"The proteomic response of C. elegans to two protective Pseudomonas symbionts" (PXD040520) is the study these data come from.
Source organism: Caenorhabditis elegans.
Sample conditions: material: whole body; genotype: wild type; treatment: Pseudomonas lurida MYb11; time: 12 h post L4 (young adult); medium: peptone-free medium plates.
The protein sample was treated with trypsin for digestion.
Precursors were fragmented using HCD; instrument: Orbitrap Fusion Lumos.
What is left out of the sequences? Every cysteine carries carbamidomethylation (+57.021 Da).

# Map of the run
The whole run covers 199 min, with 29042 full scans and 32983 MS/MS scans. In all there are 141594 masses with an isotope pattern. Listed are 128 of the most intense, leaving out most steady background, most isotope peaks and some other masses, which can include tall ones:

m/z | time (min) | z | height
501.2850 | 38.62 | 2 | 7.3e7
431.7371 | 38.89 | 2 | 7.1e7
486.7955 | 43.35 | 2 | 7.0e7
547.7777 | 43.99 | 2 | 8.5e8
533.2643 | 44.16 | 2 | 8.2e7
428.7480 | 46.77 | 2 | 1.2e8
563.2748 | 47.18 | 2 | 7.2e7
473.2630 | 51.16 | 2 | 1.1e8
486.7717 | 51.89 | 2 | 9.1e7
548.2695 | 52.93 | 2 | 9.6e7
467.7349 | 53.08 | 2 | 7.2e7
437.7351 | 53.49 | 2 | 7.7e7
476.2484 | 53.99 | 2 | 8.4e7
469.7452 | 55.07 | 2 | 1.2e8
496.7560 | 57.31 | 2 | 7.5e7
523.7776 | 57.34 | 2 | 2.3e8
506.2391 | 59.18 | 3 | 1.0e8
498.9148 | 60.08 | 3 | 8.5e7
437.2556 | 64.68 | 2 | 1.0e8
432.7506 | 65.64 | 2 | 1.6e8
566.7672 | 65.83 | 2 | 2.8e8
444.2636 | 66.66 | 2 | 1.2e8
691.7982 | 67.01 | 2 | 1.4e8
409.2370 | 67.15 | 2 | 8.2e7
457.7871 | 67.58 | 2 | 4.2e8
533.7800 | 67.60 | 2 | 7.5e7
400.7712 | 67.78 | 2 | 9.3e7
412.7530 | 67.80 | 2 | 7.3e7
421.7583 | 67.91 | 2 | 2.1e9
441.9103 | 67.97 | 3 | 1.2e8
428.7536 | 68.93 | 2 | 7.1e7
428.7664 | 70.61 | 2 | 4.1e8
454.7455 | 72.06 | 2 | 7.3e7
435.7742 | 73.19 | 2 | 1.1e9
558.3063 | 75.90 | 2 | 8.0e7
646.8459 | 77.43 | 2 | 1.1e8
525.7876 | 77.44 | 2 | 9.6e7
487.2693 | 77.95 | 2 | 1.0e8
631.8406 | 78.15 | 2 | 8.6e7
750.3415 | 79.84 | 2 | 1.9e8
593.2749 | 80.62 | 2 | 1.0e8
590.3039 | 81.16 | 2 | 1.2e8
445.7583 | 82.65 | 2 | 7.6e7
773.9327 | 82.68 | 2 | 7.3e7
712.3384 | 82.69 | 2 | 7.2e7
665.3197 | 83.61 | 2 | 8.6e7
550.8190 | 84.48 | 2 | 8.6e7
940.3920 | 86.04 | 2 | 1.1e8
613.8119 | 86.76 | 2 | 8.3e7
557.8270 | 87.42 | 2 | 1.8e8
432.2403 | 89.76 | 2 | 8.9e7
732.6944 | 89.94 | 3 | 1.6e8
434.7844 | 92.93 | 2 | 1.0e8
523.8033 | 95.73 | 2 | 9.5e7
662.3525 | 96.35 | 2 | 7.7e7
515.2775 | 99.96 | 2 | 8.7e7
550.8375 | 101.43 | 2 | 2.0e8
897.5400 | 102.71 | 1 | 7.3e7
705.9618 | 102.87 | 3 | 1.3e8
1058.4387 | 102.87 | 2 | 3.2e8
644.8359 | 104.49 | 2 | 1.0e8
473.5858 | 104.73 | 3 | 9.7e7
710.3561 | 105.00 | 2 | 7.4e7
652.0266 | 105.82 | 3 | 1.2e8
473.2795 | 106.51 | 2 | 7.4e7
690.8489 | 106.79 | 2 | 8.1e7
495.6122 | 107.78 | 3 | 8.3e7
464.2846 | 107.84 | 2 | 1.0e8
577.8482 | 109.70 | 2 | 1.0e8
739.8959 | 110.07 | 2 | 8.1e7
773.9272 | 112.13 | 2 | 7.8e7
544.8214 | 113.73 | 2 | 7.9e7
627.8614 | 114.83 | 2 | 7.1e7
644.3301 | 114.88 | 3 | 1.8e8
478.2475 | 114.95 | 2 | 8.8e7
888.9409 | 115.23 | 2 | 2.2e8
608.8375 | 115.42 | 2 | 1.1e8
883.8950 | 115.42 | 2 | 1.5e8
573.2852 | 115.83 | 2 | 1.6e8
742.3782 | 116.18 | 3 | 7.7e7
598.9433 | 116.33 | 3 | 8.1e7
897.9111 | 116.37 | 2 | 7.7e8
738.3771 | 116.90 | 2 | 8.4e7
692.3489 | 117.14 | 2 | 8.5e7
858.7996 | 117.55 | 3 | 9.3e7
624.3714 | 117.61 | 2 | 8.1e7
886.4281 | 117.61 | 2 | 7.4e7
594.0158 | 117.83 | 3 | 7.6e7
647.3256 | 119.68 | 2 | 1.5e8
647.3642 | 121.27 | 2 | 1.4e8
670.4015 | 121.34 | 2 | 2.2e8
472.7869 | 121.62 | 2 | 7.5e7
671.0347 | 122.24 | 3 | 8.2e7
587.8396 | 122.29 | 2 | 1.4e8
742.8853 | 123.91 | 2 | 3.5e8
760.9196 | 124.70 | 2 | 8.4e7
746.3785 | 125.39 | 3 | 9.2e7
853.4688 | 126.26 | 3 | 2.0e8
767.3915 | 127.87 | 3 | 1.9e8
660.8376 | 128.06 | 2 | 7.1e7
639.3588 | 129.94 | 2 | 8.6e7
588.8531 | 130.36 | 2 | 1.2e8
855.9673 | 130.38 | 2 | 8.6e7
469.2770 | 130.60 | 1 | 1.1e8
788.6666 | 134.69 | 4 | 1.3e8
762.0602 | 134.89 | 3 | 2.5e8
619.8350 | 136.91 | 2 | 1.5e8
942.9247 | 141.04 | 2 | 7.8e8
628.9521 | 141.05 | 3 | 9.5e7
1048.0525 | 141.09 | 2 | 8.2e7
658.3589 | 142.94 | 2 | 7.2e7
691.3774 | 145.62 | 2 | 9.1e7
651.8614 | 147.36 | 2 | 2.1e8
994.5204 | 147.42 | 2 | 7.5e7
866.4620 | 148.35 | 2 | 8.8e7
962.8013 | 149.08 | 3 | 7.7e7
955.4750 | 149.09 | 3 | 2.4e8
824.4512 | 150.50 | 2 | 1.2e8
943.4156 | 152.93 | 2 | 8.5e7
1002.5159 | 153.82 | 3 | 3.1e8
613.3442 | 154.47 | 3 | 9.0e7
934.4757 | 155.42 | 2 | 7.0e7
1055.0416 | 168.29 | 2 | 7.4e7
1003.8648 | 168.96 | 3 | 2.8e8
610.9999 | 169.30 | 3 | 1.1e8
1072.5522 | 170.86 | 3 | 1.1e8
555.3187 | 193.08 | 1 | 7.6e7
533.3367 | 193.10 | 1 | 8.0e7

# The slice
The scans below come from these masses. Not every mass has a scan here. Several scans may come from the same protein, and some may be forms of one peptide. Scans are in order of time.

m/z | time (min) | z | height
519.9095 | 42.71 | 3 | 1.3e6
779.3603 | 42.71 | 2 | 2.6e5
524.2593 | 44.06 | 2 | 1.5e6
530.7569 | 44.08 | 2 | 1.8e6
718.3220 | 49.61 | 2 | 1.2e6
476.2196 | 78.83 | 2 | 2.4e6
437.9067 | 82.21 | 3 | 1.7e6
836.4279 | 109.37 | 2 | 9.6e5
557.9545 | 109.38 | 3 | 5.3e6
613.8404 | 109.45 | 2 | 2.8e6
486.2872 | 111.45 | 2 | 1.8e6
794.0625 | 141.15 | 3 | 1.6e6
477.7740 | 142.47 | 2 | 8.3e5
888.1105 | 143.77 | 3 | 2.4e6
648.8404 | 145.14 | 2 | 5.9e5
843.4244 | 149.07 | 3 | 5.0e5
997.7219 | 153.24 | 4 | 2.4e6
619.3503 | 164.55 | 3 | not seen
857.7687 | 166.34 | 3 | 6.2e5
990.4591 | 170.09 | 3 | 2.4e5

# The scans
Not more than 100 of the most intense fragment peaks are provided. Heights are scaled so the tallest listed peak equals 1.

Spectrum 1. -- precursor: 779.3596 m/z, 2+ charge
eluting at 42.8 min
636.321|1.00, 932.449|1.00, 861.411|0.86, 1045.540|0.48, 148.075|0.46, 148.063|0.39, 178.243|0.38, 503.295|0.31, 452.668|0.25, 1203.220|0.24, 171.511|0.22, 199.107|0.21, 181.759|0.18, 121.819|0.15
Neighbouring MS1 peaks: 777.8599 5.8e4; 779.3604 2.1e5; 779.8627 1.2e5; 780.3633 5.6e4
Suggested sequence: GNDPELAGDADKAER, probability 90%
From: Eukaryotic translation initiation factor 3 subunit B (eif-3.B, Q9XWI6)
Fragment matches: 503.295 y4, 636.321 y12++, 861.411 y8, 932.449 y9, 1045.540 y10

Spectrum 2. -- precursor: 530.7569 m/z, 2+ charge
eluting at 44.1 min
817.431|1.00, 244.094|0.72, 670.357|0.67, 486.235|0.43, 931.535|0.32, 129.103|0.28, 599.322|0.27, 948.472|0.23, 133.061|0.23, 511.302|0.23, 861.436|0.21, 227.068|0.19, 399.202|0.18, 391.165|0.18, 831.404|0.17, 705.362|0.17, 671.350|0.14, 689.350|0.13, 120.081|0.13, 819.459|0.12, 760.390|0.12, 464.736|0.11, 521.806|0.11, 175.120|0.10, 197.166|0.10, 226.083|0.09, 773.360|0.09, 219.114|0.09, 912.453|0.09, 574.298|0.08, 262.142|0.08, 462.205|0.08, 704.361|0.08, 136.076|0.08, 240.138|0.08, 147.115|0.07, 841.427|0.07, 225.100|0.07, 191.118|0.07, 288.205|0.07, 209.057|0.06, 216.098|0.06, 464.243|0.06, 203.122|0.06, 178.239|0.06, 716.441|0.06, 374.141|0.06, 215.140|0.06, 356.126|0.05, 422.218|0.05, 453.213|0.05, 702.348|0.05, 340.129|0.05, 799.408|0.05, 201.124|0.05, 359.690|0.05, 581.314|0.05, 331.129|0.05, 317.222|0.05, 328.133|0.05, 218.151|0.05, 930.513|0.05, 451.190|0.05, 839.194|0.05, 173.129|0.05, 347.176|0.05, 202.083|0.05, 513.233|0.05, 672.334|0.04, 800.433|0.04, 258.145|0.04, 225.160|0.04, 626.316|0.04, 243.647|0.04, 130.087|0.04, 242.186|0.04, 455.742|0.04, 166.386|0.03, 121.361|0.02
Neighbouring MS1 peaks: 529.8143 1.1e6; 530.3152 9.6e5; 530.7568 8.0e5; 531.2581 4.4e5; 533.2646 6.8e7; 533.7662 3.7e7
Suggested sequence: DQFAISHDK, probability 99%
From: Eukaryotic translation initiation factor 3 subunit B (eif-3.B, Q9XWI6)
Fragment matches: 120.081 immonium F, 129.103 y1-H2O, 130.087 y1-NH3, 147.115 y1, 173.129 internal IS-CO, 191.118 internal FA-CO, 201.124 internal IS, 216.098 a2, 219.114 internal FA, 225.100 internal SH, 226.083 b2-H2O, 227.068 b2-NH3, 244.094 b2, 262.142 y2, 340.129 internal SHD, 347.176 internal QFA, 374.141 b3-NH3, 391.165 b3, 399.202 y3, 453.213 internal ISHD, 462.205 b4, 464.243 y8-H2O++, 464.736 y8-NH3++, 486.235 y4, 581.314 y5-H2O, 599.322 y5, 670.357 y6, 799.408 y7-H2O, 817.431 y7

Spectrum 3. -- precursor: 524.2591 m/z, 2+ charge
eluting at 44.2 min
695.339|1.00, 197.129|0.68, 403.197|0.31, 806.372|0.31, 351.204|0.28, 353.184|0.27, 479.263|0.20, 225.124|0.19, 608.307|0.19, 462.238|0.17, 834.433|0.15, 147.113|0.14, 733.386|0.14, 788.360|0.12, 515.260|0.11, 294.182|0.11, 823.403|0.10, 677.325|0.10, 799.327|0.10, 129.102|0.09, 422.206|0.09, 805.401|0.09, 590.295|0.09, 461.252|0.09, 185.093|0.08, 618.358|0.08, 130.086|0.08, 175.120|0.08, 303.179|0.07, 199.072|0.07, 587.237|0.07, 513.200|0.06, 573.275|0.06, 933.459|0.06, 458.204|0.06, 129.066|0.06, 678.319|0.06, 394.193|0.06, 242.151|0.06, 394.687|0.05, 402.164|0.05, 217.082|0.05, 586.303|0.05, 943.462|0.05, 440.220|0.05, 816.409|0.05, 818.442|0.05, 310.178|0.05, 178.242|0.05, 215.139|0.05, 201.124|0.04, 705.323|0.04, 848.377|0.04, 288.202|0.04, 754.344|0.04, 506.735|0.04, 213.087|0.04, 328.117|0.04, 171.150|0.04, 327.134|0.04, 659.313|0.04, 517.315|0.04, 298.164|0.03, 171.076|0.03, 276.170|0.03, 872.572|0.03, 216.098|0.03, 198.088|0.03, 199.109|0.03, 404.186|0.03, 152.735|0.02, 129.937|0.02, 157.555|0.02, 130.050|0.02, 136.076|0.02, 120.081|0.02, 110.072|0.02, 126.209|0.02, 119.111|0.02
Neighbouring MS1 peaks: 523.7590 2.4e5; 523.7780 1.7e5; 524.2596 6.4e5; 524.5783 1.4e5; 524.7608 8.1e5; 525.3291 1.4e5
Suggested sequence: unassigned

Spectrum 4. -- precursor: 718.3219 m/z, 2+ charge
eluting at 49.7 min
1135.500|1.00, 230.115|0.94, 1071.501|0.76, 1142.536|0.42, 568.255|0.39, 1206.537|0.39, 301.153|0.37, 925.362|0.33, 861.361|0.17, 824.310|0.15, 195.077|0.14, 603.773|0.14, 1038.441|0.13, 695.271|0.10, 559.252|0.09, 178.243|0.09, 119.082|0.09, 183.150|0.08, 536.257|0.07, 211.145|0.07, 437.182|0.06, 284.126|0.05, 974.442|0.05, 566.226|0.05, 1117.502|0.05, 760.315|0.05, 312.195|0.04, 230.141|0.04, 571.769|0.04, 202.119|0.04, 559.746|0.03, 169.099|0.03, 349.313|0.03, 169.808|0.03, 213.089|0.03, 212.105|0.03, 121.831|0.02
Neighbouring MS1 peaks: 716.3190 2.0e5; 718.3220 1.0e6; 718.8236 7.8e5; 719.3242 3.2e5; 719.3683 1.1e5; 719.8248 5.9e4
Suggested sequence: TQAPLTEEEM[Oxidation]RD, probability 99%
From: Eukaryotic translation initiation factor 3 subunit B (eif-3.B, Q9XWI6)
Fragment matches: 169.099 internal AP, 183.150 internal PL-CO, 202.119 a2, 211.145 internal PL, 212.105 b2-H2O, 213.089 b2-NH3, 230.115 b2, 284.126 b3-NH3, 301.153 b3, 312.195 internal PLT, 437.182 y3, 536.257 y9-CH4SO++, 559.252 y9-H2O++, 559.746 y9-NH3++, 566.226 y4, 568.255 y9++, 603.773 y10++, 695.271 y5, 760.315 y6-CH4SO, 824.310 y6, 861.361 y7-CH4SO, 925.362 y7, 974.442 y8-CH4SO, 1038.441 y8, 1071.501 y9-CH4SO, 1135.500 y9, 1142.536 y10-CH4SO, 1206.537 y10

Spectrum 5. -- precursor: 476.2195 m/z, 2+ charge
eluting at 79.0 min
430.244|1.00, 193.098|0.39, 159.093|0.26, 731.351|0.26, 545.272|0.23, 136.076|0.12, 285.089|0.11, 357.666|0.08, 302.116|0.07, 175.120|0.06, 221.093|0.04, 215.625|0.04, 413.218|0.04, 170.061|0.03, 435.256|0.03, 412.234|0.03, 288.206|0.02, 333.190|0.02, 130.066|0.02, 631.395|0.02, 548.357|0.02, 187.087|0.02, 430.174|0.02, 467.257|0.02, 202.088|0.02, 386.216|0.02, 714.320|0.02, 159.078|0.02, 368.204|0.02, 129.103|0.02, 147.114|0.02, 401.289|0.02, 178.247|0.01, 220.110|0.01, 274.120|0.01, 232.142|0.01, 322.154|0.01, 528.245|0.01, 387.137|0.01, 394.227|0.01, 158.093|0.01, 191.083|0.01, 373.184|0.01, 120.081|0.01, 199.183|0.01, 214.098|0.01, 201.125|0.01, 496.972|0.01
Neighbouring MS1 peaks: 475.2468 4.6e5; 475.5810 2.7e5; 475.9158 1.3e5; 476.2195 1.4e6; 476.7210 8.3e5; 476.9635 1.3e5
Suggested sequence: GYWDPTGR, probability 99%
From: Eukaryotic translation initiation factor 3 subunit B (eif-3.B, Q9XWI6)
Fragment matches: 136.076 immonium Y, 158.093 y1-NH3, 159.078 internal TG, 159.093 immonium W, 175.120 y1, 193.098 a2, 215.625 y4++, 221.093 b2, 232.142 y2, 274.120 internal WD-CO, 302.116 internal WD, 333.190 y3, 357.666 y6-NH3++, 412.234 y4-H2O, 413.218 y4-NH3, 430.244 y4, 528.245 y5-NH3, 545.272 y5, 714.320 y6-NH3, 731.351 y6

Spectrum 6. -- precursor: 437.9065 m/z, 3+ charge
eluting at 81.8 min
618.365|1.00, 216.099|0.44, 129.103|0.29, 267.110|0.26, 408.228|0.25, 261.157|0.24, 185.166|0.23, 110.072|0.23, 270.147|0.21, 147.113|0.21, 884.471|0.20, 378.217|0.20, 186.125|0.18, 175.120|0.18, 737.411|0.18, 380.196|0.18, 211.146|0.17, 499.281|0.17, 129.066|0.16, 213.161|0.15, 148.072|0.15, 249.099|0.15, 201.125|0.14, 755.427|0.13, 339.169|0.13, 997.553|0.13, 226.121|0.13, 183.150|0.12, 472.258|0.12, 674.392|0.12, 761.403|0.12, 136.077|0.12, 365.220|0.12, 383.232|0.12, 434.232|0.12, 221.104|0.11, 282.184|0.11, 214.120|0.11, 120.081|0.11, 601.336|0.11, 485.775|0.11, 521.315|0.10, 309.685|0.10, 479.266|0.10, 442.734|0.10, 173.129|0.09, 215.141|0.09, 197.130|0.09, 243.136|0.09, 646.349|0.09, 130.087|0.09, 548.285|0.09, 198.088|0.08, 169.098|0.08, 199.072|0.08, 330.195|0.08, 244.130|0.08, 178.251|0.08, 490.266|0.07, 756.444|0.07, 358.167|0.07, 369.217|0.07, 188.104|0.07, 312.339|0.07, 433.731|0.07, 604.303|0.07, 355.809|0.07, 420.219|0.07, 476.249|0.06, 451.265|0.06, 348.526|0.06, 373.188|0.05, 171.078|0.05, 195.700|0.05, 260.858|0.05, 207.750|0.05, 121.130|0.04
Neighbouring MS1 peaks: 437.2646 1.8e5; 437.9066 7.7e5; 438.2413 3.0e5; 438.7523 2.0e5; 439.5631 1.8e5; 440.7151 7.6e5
Suggested sequence: TNVIEHPLFNK, probability 99%
From: Eukaryotic translation initiation factor 3 subunit B (eif-3.B, Q9XWI6)
Fragment matches: 110.072 immonium H, 120.081 immonium F, 129.103 y1-H2O, 130.087 y1-NH3, 147.113 y1, 183.150 internal PL-CO, 185.166 internal VI-CO, 186.125 internal NV-CO, 188.104 a2, 198.088 b2-H2O, 199.072 b2-NH3, 211.146 internal PL, 213.161 internal VI, 214.120 internal NV, 215.141 internal IE-CO, 216.099 b2, 243.136 internal IE, 244.130 y2-NH3, 249.099 internal EH-H2O, 261.157 y2, 267.110 internal EH, 309.685 y5++, 339.169 b6-NH3++, 378.217 y6++, 380.196 internal IEH, 408.228 y3, 433.731 y7-H2O++, 434.232 y7-NH3++, 442.734 y7++, 472.258 internal PLFN, 479.266 internal VIEH, 490.266 y8-H2O++, 499.281 y8++, 521.315 y4, 601.336 y5-NH3, 618.365 y5, 755.427 y6, 884.471 y7, 997.553 y8

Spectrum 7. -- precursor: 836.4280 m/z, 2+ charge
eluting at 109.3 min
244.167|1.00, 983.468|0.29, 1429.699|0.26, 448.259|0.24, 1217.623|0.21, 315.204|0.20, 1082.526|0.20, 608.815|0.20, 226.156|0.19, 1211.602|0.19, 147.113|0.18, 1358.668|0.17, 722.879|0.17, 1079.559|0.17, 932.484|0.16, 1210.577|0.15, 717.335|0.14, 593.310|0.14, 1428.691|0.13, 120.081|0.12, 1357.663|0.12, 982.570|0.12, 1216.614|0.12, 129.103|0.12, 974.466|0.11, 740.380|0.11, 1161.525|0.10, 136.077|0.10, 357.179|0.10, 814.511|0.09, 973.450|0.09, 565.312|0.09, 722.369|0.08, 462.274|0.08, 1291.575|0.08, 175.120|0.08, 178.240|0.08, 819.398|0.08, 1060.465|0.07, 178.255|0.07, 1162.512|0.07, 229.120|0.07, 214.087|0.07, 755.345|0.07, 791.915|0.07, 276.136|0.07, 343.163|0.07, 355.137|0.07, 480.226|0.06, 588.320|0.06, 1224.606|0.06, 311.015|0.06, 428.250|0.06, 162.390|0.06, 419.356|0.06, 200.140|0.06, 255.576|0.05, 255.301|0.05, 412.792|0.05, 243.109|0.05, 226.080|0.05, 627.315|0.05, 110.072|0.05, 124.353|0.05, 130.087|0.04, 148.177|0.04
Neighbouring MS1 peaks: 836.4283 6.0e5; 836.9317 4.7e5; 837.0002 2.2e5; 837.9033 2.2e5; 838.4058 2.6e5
Suggested sequence: LDAGVHFNEVQFAPK, probability 99%
From: Eukaryotic translation initiation factor 3 subunit B (eif-3.B, Q9XWI6)
Fragment matches: 110.072 immonium H, 120.081 immonium F, 129.103 y1-H2O, 130.087 y1-NH3, 147.113 y1, 226.156 y2-H2O, 229.120 b2, 244.167 y2, 276.136 internal QF, 315.204 y3, 343.163 internal NEV, 357.179 b4, 462.274 y4, 565.312 a6, 593.310 b6, 608.815 y10++, 722.369 y13++, 740.380 b7, 932.484 y8, 983.468 b9, 1079.559 y9, 1082.526 b10, 1210.577 b11, 1216.614 y10, 1357.663 b12, 1358.668 b12 isotope, 1428.691 b13

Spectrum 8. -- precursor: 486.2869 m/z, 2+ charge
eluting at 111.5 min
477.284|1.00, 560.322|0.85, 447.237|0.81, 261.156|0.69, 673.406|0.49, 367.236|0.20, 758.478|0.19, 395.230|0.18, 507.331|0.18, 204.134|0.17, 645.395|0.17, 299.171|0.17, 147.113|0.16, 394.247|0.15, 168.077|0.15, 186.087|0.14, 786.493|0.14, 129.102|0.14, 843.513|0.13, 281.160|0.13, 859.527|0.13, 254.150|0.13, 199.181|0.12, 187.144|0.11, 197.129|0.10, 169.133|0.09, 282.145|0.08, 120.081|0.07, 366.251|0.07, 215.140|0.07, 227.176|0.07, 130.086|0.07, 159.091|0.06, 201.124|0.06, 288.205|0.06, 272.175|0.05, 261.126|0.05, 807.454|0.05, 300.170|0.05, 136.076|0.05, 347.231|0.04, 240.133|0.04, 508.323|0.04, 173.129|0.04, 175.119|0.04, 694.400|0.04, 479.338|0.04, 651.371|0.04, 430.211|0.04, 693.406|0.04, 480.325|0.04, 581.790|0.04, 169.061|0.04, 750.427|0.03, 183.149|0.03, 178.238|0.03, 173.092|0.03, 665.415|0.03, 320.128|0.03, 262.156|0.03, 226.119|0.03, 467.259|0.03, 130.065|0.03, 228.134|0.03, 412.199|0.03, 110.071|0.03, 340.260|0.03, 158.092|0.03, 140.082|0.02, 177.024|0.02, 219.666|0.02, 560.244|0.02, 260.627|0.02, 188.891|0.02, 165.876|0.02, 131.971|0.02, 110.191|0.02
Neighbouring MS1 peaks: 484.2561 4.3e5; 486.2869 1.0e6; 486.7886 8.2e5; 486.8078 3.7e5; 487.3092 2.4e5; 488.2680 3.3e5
Suggested sequence: QGIILWGGK, probability 99%
From: Eukaryotic translation initiation factor 3 subunit B (eif-3.B, Q9XWI6)
Fragment matches: 129.102 y1-H2O, 130.086 y1-NH3, 147.113 y1, 158.092 a2, 159.091 immonium W, 168.077 b2-H2O, 169.061 b2-NH3, 186.087 b2, 199.181 internal II-CO, 204.134 y2, 227.176 internal II, 261.156 y3, 272.175 internal LW-CO, 281.160 b3-H2O, 282.145 b3-NH3, 299.171 b3, 300.170 internal LW, 340.260 internal IIL, 394.247 b4-H2O, 395.230 b4-NH3, 430.211 y4-NH3, 447.237 y4, 477.284 precursor-H2O++, 507.331 b5-H2O, 560.322 y5, 673.406 y6, 693.406 b6-H2O, 694.400 b6-NH3, 750.427 b7-H2O, 786.493 y7, 807.454 b8-H2O, 843.513 y8

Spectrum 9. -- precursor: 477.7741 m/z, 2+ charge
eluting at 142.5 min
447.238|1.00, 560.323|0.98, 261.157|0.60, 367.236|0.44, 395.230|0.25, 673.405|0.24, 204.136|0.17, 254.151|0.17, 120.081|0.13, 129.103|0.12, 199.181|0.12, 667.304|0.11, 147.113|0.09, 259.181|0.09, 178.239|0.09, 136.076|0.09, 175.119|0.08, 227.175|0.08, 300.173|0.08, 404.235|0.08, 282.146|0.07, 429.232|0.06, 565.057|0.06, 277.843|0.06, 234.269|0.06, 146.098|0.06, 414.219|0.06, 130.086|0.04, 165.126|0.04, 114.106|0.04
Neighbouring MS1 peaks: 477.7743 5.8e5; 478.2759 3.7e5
Relative to scan 8, this peptide measures about 17.03 Da lighter. Recurring here: that scan's y1, y2, y3, y4, y5 and y6. Shifted by that mass: scan 8's b3 to 282.146.
Suggested sequence: [Gln->pyro-Glu]-QGIILWGGK, probability 99%
From: Eukaryotic translation initiation factor 3 subunit B (eif-3.B, Q9XWI6)
Fragment matches: 129.103 y1-H2O, 130.086 y1-NH3, 147.113 y1, 199.181 internal II-CO, 204.136 y2, 227.175 internal II, 254.151 a3, 261.157 y3, 282.146 b3, 300.173 internal LW, 367.236 a4, 395.230 b4, 414.219 internal LWGG, 447.238 y4, 560.323 y5, 673.405 y6

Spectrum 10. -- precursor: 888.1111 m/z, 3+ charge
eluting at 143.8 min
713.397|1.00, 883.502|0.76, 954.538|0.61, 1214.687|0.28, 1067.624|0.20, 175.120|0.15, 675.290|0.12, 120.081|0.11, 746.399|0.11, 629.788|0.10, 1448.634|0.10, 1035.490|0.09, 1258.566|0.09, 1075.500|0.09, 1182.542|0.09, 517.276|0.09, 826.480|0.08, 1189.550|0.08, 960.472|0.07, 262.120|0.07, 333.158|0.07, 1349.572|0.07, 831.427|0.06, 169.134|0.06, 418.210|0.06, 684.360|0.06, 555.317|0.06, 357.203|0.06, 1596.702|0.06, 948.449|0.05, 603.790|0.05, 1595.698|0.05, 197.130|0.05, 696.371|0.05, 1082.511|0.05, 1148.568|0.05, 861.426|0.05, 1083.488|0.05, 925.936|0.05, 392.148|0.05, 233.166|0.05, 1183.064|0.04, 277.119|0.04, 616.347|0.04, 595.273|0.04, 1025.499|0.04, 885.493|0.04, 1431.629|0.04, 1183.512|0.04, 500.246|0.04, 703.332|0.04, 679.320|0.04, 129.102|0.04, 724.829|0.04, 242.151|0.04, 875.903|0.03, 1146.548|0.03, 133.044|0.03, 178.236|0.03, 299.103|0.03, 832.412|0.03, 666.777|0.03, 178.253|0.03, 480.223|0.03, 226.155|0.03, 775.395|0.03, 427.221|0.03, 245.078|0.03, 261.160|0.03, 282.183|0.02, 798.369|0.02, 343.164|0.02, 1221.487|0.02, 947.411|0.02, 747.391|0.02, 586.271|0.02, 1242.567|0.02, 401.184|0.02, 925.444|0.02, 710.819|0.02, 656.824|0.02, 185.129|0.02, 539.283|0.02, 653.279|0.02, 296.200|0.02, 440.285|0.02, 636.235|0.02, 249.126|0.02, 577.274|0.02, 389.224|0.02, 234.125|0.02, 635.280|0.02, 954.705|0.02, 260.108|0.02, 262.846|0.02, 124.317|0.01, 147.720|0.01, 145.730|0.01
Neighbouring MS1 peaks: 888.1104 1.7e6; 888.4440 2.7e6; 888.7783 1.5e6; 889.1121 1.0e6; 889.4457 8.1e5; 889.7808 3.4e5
Suggested sequence: KPTIDEFEDNCVFIAGIPVVGADR, probability 99%
From: Eukaryotic translation initiation factor 3 subunit B (eif-3.B, Q9XWI6)
Fragment matches: 120.081 immonium F, 133.044 immonium C(cam), 169.134 internal PV-CO, 175.120 y1, 185.129 internal IA, 197.130 internal PV, 226.155 b2, 233.166 internal FI-CO, 242.151 internal IAG, 245.078 internal DE, 249.126 internal EF-CO, 260.108 internal CV, 261.160 internal FI, 277.119 internal EF, 296.200 internal PVV, 343.164 internal VGAD, 357.203 y7++, 392.148 internal DEF, 401.184 y4-NH3, 418.210 y4, 427.221 internal PTID, 440.285 b4, 500.246 y5-NH3, 517.276 y5, 539.283 internal PVVGAD, 555.317 b5, 586.271 b10-H2O++, 595.273 b10++, 616.347 y6, 666.777 b11-NH3++, 675.290 b11++, 684.360 b6, 696.371 y7-NH3, 703.332 internal PTIDEF, 713.397 y7, 724.829 b12++, 798.369 b13++, 826.480 y8, 831.427 b7, 883.502 y9, 954.538 y10, 960.472 b8, 1067.624 y11, 1075.500 b9, 1189.550 b10, 1214.687 y12, 1349.572 b11, 1431.629 b12-NH3, 1448.634 b12, 1595.698 b13, 1596.702 b13 isotope

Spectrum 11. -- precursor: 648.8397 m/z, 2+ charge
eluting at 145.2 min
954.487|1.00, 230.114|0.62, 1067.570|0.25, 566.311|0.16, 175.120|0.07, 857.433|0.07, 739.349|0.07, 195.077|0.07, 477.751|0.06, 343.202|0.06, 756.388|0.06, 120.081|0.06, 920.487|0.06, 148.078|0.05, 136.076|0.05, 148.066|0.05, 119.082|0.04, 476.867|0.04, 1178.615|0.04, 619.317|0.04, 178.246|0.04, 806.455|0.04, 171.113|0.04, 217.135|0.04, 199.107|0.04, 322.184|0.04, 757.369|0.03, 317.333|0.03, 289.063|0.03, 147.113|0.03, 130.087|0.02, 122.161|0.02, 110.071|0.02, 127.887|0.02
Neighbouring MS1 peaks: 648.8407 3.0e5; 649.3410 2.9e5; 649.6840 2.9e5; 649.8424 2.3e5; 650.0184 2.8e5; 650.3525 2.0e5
Suggested sequence: TQLPTW[Trp->Kynurenin]PFFR, probability 90%
From: Eukaryotic translation initiation factor 3 subunit B (eif-3.B, Q9XWI6)
Fragment matches: 120.081 immonium F, 171.113 internal PT-CO, 175.120 y1, 199.107 internal PT, 230.114 b2, 322.184 y2, 343.202 b3, 477.751 y7++, 566.311 y4, 739.349 y5-NH3, 756.388 y5, 857.433 y6, 954.487 y7, 1067.570 y8, 1178.615 y9-NH3

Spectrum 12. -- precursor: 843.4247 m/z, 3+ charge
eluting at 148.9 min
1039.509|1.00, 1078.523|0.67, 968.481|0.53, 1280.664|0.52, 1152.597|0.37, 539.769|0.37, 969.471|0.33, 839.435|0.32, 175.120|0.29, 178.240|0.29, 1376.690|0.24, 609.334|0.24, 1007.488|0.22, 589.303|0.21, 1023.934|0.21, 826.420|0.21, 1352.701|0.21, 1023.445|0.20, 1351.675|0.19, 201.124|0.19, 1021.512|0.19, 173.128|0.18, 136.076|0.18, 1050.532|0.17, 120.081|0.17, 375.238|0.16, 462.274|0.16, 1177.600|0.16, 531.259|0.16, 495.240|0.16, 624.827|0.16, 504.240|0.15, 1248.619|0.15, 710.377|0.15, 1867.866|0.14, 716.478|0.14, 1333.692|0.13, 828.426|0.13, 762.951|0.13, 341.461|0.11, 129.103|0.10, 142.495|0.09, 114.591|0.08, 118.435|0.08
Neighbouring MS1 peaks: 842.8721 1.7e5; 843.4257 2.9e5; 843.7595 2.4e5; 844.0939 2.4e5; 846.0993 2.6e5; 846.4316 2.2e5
Suggested sequence: TRVEQETYAVAGAIAEETFSSIR, probability 99%
From: ABC-type xenobiotic transporter (pgp-2, A0A0K3AQN5)
Fragment matches: 120.081 immonium F, 136.076 immonium Y, 173.128 internal SI-CO, 175.120 y1, 201.124 internal SI, 375.238 y3, 462.274 y4, 495.240 b8-H2O++, 504.240 b8++, 531.259 b9-NH3++, 539.769 b9++, 589.303 b10++, 609.334 y5, 624.827 b11++, 710.377 y6, 826.420 b7-H2O, 839.435 y7, 968.481 y8, 1007.488 b8, 1021.512 y9-H2O, 1039.509 y9, 1050.532 a9, 1078.523 b9, 1152.597 y10, 1177.600 b10, 1248.619 b11, 1280.664 y12, 1333.692 y13-H2O, 1351.675 y13, 1376.690 b13

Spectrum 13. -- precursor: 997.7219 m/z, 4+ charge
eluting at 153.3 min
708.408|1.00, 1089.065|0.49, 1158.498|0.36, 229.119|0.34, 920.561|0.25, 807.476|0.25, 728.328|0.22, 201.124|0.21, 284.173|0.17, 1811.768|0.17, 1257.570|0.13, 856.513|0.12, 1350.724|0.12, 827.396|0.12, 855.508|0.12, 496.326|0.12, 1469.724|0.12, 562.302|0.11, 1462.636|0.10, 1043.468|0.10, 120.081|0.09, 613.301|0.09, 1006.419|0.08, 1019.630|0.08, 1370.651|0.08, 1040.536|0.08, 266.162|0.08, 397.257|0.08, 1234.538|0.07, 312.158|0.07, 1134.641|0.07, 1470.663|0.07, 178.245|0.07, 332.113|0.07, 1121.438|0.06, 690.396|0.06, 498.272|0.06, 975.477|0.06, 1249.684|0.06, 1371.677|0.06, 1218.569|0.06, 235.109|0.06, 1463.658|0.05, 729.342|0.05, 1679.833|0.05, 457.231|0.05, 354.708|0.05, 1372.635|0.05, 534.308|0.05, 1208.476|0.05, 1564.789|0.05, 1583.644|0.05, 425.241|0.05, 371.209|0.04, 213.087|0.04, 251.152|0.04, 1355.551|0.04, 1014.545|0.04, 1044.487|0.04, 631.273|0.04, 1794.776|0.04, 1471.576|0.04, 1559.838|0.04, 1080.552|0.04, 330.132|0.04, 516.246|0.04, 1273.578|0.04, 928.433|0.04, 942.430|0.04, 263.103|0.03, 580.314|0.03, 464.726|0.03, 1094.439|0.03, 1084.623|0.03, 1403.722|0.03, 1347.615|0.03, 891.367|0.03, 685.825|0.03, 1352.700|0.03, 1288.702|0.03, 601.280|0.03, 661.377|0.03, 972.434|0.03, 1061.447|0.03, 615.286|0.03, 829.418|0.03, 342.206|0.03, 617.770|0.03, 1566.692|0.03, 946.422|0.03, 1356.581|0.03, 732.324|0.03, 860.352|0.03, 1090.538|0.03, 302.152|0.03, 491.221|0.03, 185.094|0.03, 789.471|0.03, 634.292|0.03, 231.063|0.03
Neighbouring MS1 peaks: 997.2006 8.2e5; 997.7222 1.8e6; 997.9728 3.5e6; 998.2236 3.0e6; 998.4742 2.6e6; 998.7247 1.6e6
Suggested sequence: VEIDFNKENEEDFSDPPGFVDDVTDDVLVPDVLHK, probability 99%
From: Eukaryotic translation initiation factor 3 subunit B (eif-3.B, Q9XWI6)
Fragment matches: 120.081 immonium F, 185.094 internal DP-CO, 201.124 a2, 213.087 internal DP, 229.119 b2, 231.063 internal DD, 235.109 internal FS, 251.152 internal LH, 263.103 internal DF, 266.162 y2-H2O, 284.173 y2, 302.152 internal PGF, 312.158 internal VPD, 330.132 internal VDD, 342.206 b3, 354.708 y6++, 397.257 y3, 425.241 internal LVPD, 457.231 b4, 496.326 y4, 498.272 internal PPGFV, 516.246 internal PGFVD, 562.302 internal PDVLH, 601.280 b10-NH3++, 613.301 internal PPGFVD, 631.273 internal PGFVDD, 690.396 y6-H2O, 708.408 y6, 789.471 y7-H2O, 807.476 y7, 829.418 b7-NH3, 920.561 y8, 975.477 b8, 1019.630 y9, 1040.536 y19++, 1080.552 y20-NH3++, 1089.065 y20++, 1218.569 b10, 1249.684 y11, 1347.615 b11, 1350.724 y12, 1462.636 b12, 1811.768 b15

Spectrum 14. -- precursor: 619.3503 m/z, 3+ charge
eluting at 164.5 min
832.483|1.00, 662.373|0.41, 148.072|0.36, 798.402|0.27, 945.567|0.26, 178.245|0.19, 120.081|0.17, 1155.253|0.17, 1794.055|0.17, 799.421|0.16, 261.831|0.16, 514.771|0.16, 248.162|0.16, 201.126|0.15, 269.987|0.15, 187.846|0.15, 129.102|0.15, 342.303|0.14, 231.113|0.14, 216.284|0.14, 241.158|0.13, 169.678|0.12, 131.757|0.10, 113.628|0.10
Suggested sequence: ATTDPLAGALLGLSDVITK, probability 90%
From: Solute carrier family 25 member 46 (slc-25a46, Q9U2J0)
Fragment matches: 129.102 y1-H2O, 201.126 internal LS, 248.162 y2, 662.373 y6, 798.402 b9, 832.483 y8, 945.567 y9

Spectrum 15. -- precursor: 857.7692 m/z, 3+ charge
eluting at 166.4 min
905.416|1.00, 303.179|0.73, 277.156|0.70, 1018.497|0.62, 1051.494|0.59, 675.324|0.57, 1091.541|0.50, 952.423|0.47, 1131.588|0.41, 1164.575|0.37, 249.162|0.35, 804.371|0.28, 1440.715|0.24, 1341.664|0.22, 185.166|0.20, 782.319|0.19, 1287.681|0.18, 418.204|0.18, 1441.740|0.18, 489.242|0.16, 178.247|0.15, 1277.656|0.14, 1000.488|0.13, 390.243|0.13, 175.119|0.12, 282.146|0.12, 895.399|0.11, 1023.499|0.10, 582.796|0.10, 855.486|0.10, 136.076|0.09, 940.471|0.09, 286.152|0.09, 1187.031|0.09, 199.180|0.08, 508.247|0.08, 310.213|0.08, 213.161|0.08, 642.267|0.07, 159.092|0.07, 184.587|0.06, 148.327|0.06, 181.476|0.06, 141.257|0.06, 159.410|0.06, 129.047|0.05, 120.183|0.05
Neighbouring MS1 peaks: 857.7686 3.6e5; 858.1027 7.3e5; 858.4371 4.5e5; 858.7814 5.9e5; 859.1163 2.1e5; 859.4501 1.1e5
Suggested sequence: LYIPPSPEGGCLGVLLTEWADQR, probability 99%
From: Eukaryotic translation initiation factor 3 subunit B (eif-3.B, Q9XWI6)
Fragment matches: 136.076 immonium Y, 159.092 immonium W, 175.119 y1, 185.166 internal VL-CO, 213.161 internal VL, 249.162 a2, 277.156 b2, 282.146 internal PPS, 286.152 y2-NH3, 303.179 y2, 390.243 b3, 418.204 y3, 489.242 y4, 675.324 y5, 804.371 y6, 905.416 y7, 1000.488 y8-H2O, 1018.497 y8, 1091.541 y20++, 1131.588 y9, 1287.681 y11, 1341.664 b13, 1440.715 b14

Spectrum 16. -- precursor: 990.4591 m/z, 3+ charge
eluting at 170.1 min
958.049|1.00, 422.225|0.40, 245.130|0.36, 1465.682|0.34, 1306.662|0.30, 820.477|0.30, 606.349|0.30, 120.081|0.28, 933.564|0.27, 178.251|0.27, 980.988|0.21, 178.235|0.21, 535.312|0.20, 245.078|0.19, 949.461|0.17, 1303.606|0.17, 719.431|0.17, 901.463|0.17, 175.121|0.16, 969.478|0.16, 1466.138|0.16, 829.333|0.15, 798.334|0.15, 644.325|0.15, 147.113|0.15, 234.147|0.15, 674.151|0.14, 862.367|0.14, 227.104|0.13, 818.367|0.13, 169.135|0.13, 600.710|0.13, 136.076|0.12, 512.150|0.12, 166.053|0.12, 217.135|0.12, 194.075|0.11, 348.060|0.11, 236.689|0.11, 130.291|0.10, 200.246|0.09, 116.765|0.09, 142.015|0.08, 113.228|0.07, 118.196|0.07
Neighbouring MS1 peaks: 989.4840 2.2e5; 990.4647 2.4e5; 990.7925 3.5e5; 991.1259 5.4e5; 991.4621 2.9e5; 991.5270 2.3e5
Suggested sequence: N[Deamidated]GVDTEAQLDEDEFVDEEITIALSTSK, probability 85% or NGVDTEAQ[Deamidated]LDEDEFVDEEITIALSTSK, probability 5%
From: Eukaryotic translation initiation factor 3 subunit B (eif-3.B, Q9XWI6)
Fragment matches (first sequence): 120.081 immonium F, 147.113 y1, 234.147 y2, 422.225 y4, 535.312 y5, 606.349 y6, 719.431 y7, 798.334 b8-H2O, 820.477 y8, 933.564 y9, 1306.662 y12

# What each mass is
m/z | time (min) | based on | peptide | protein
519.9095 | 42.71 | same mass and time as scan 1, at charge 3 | GNDPELAGDADKAER | eif-3.B
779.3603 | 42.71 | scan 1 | GNDPELAGDADKAER | eif-3.B
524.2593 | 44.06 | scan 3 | no label | -
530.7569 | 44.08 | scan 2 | DQFAISHDK | eif-3.B
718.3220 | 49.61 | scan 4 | TQAPLTEEEM[Oxidation]RD | eif-3.B
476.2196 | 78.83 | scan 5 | GYWDPTGR | eif-3.B
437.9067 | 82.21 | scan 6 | TNVIEHPLFNK | eif-3.B
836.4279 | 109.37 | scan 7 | LDAGVHFNEVQFAPK | eif-3.B
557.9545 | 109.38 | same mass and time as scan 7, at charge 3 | LDAGVHFNEVQFAPK | eif-3.B
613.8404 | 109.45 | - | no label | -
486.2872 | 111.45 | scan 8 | QGIILWGGK | eif-3.B
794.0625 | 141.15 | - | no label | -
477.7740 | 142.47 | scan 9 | [Gln->pyro-Glu]-QGIILWGGK | eif-3.B
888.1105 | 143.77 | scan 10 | KPTIDEFEDNCVFIAGIPVVGADR | eif-3.B
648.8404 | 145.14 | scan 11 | TQLPTW[Trp->Kynurenin]PFFR | eif-3.B
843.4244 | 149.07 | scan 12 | TRVEQETYAVAGAIAEETFSSIR | pgp-2
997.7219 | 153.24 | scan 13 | VEIDFNKENEEDFSDPPGFVDDVTDDVLVPDVLHK | eif-3.B
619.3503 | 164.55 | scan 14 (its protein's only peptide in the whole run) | ATTDPLAGALLGLSDVITK | slc-25a46 (rests on one peptide)
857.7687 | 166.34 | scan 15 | LYIPPSPEGGCLGVLLTEWADQR | eif-3.B
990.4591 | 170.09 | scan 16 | N[Deamidated]GVDTEAQLDEDEFVDEEITIALSTSK | eif-3.B

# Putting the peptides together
- Scans 1, 2, 4, 5, 6, 7, 8, 9, 10, 11, 13, 15 and 16: 12 peptides of Eukaryotic translation initiation factor 3 subunit B (eif-3.B, Q9XWI6). These scans cover residues 2-60, 81-103, 166-174, 188-202, 225-233, 301-310, 509-523, 552-570 and 687-725 of its 725 residues.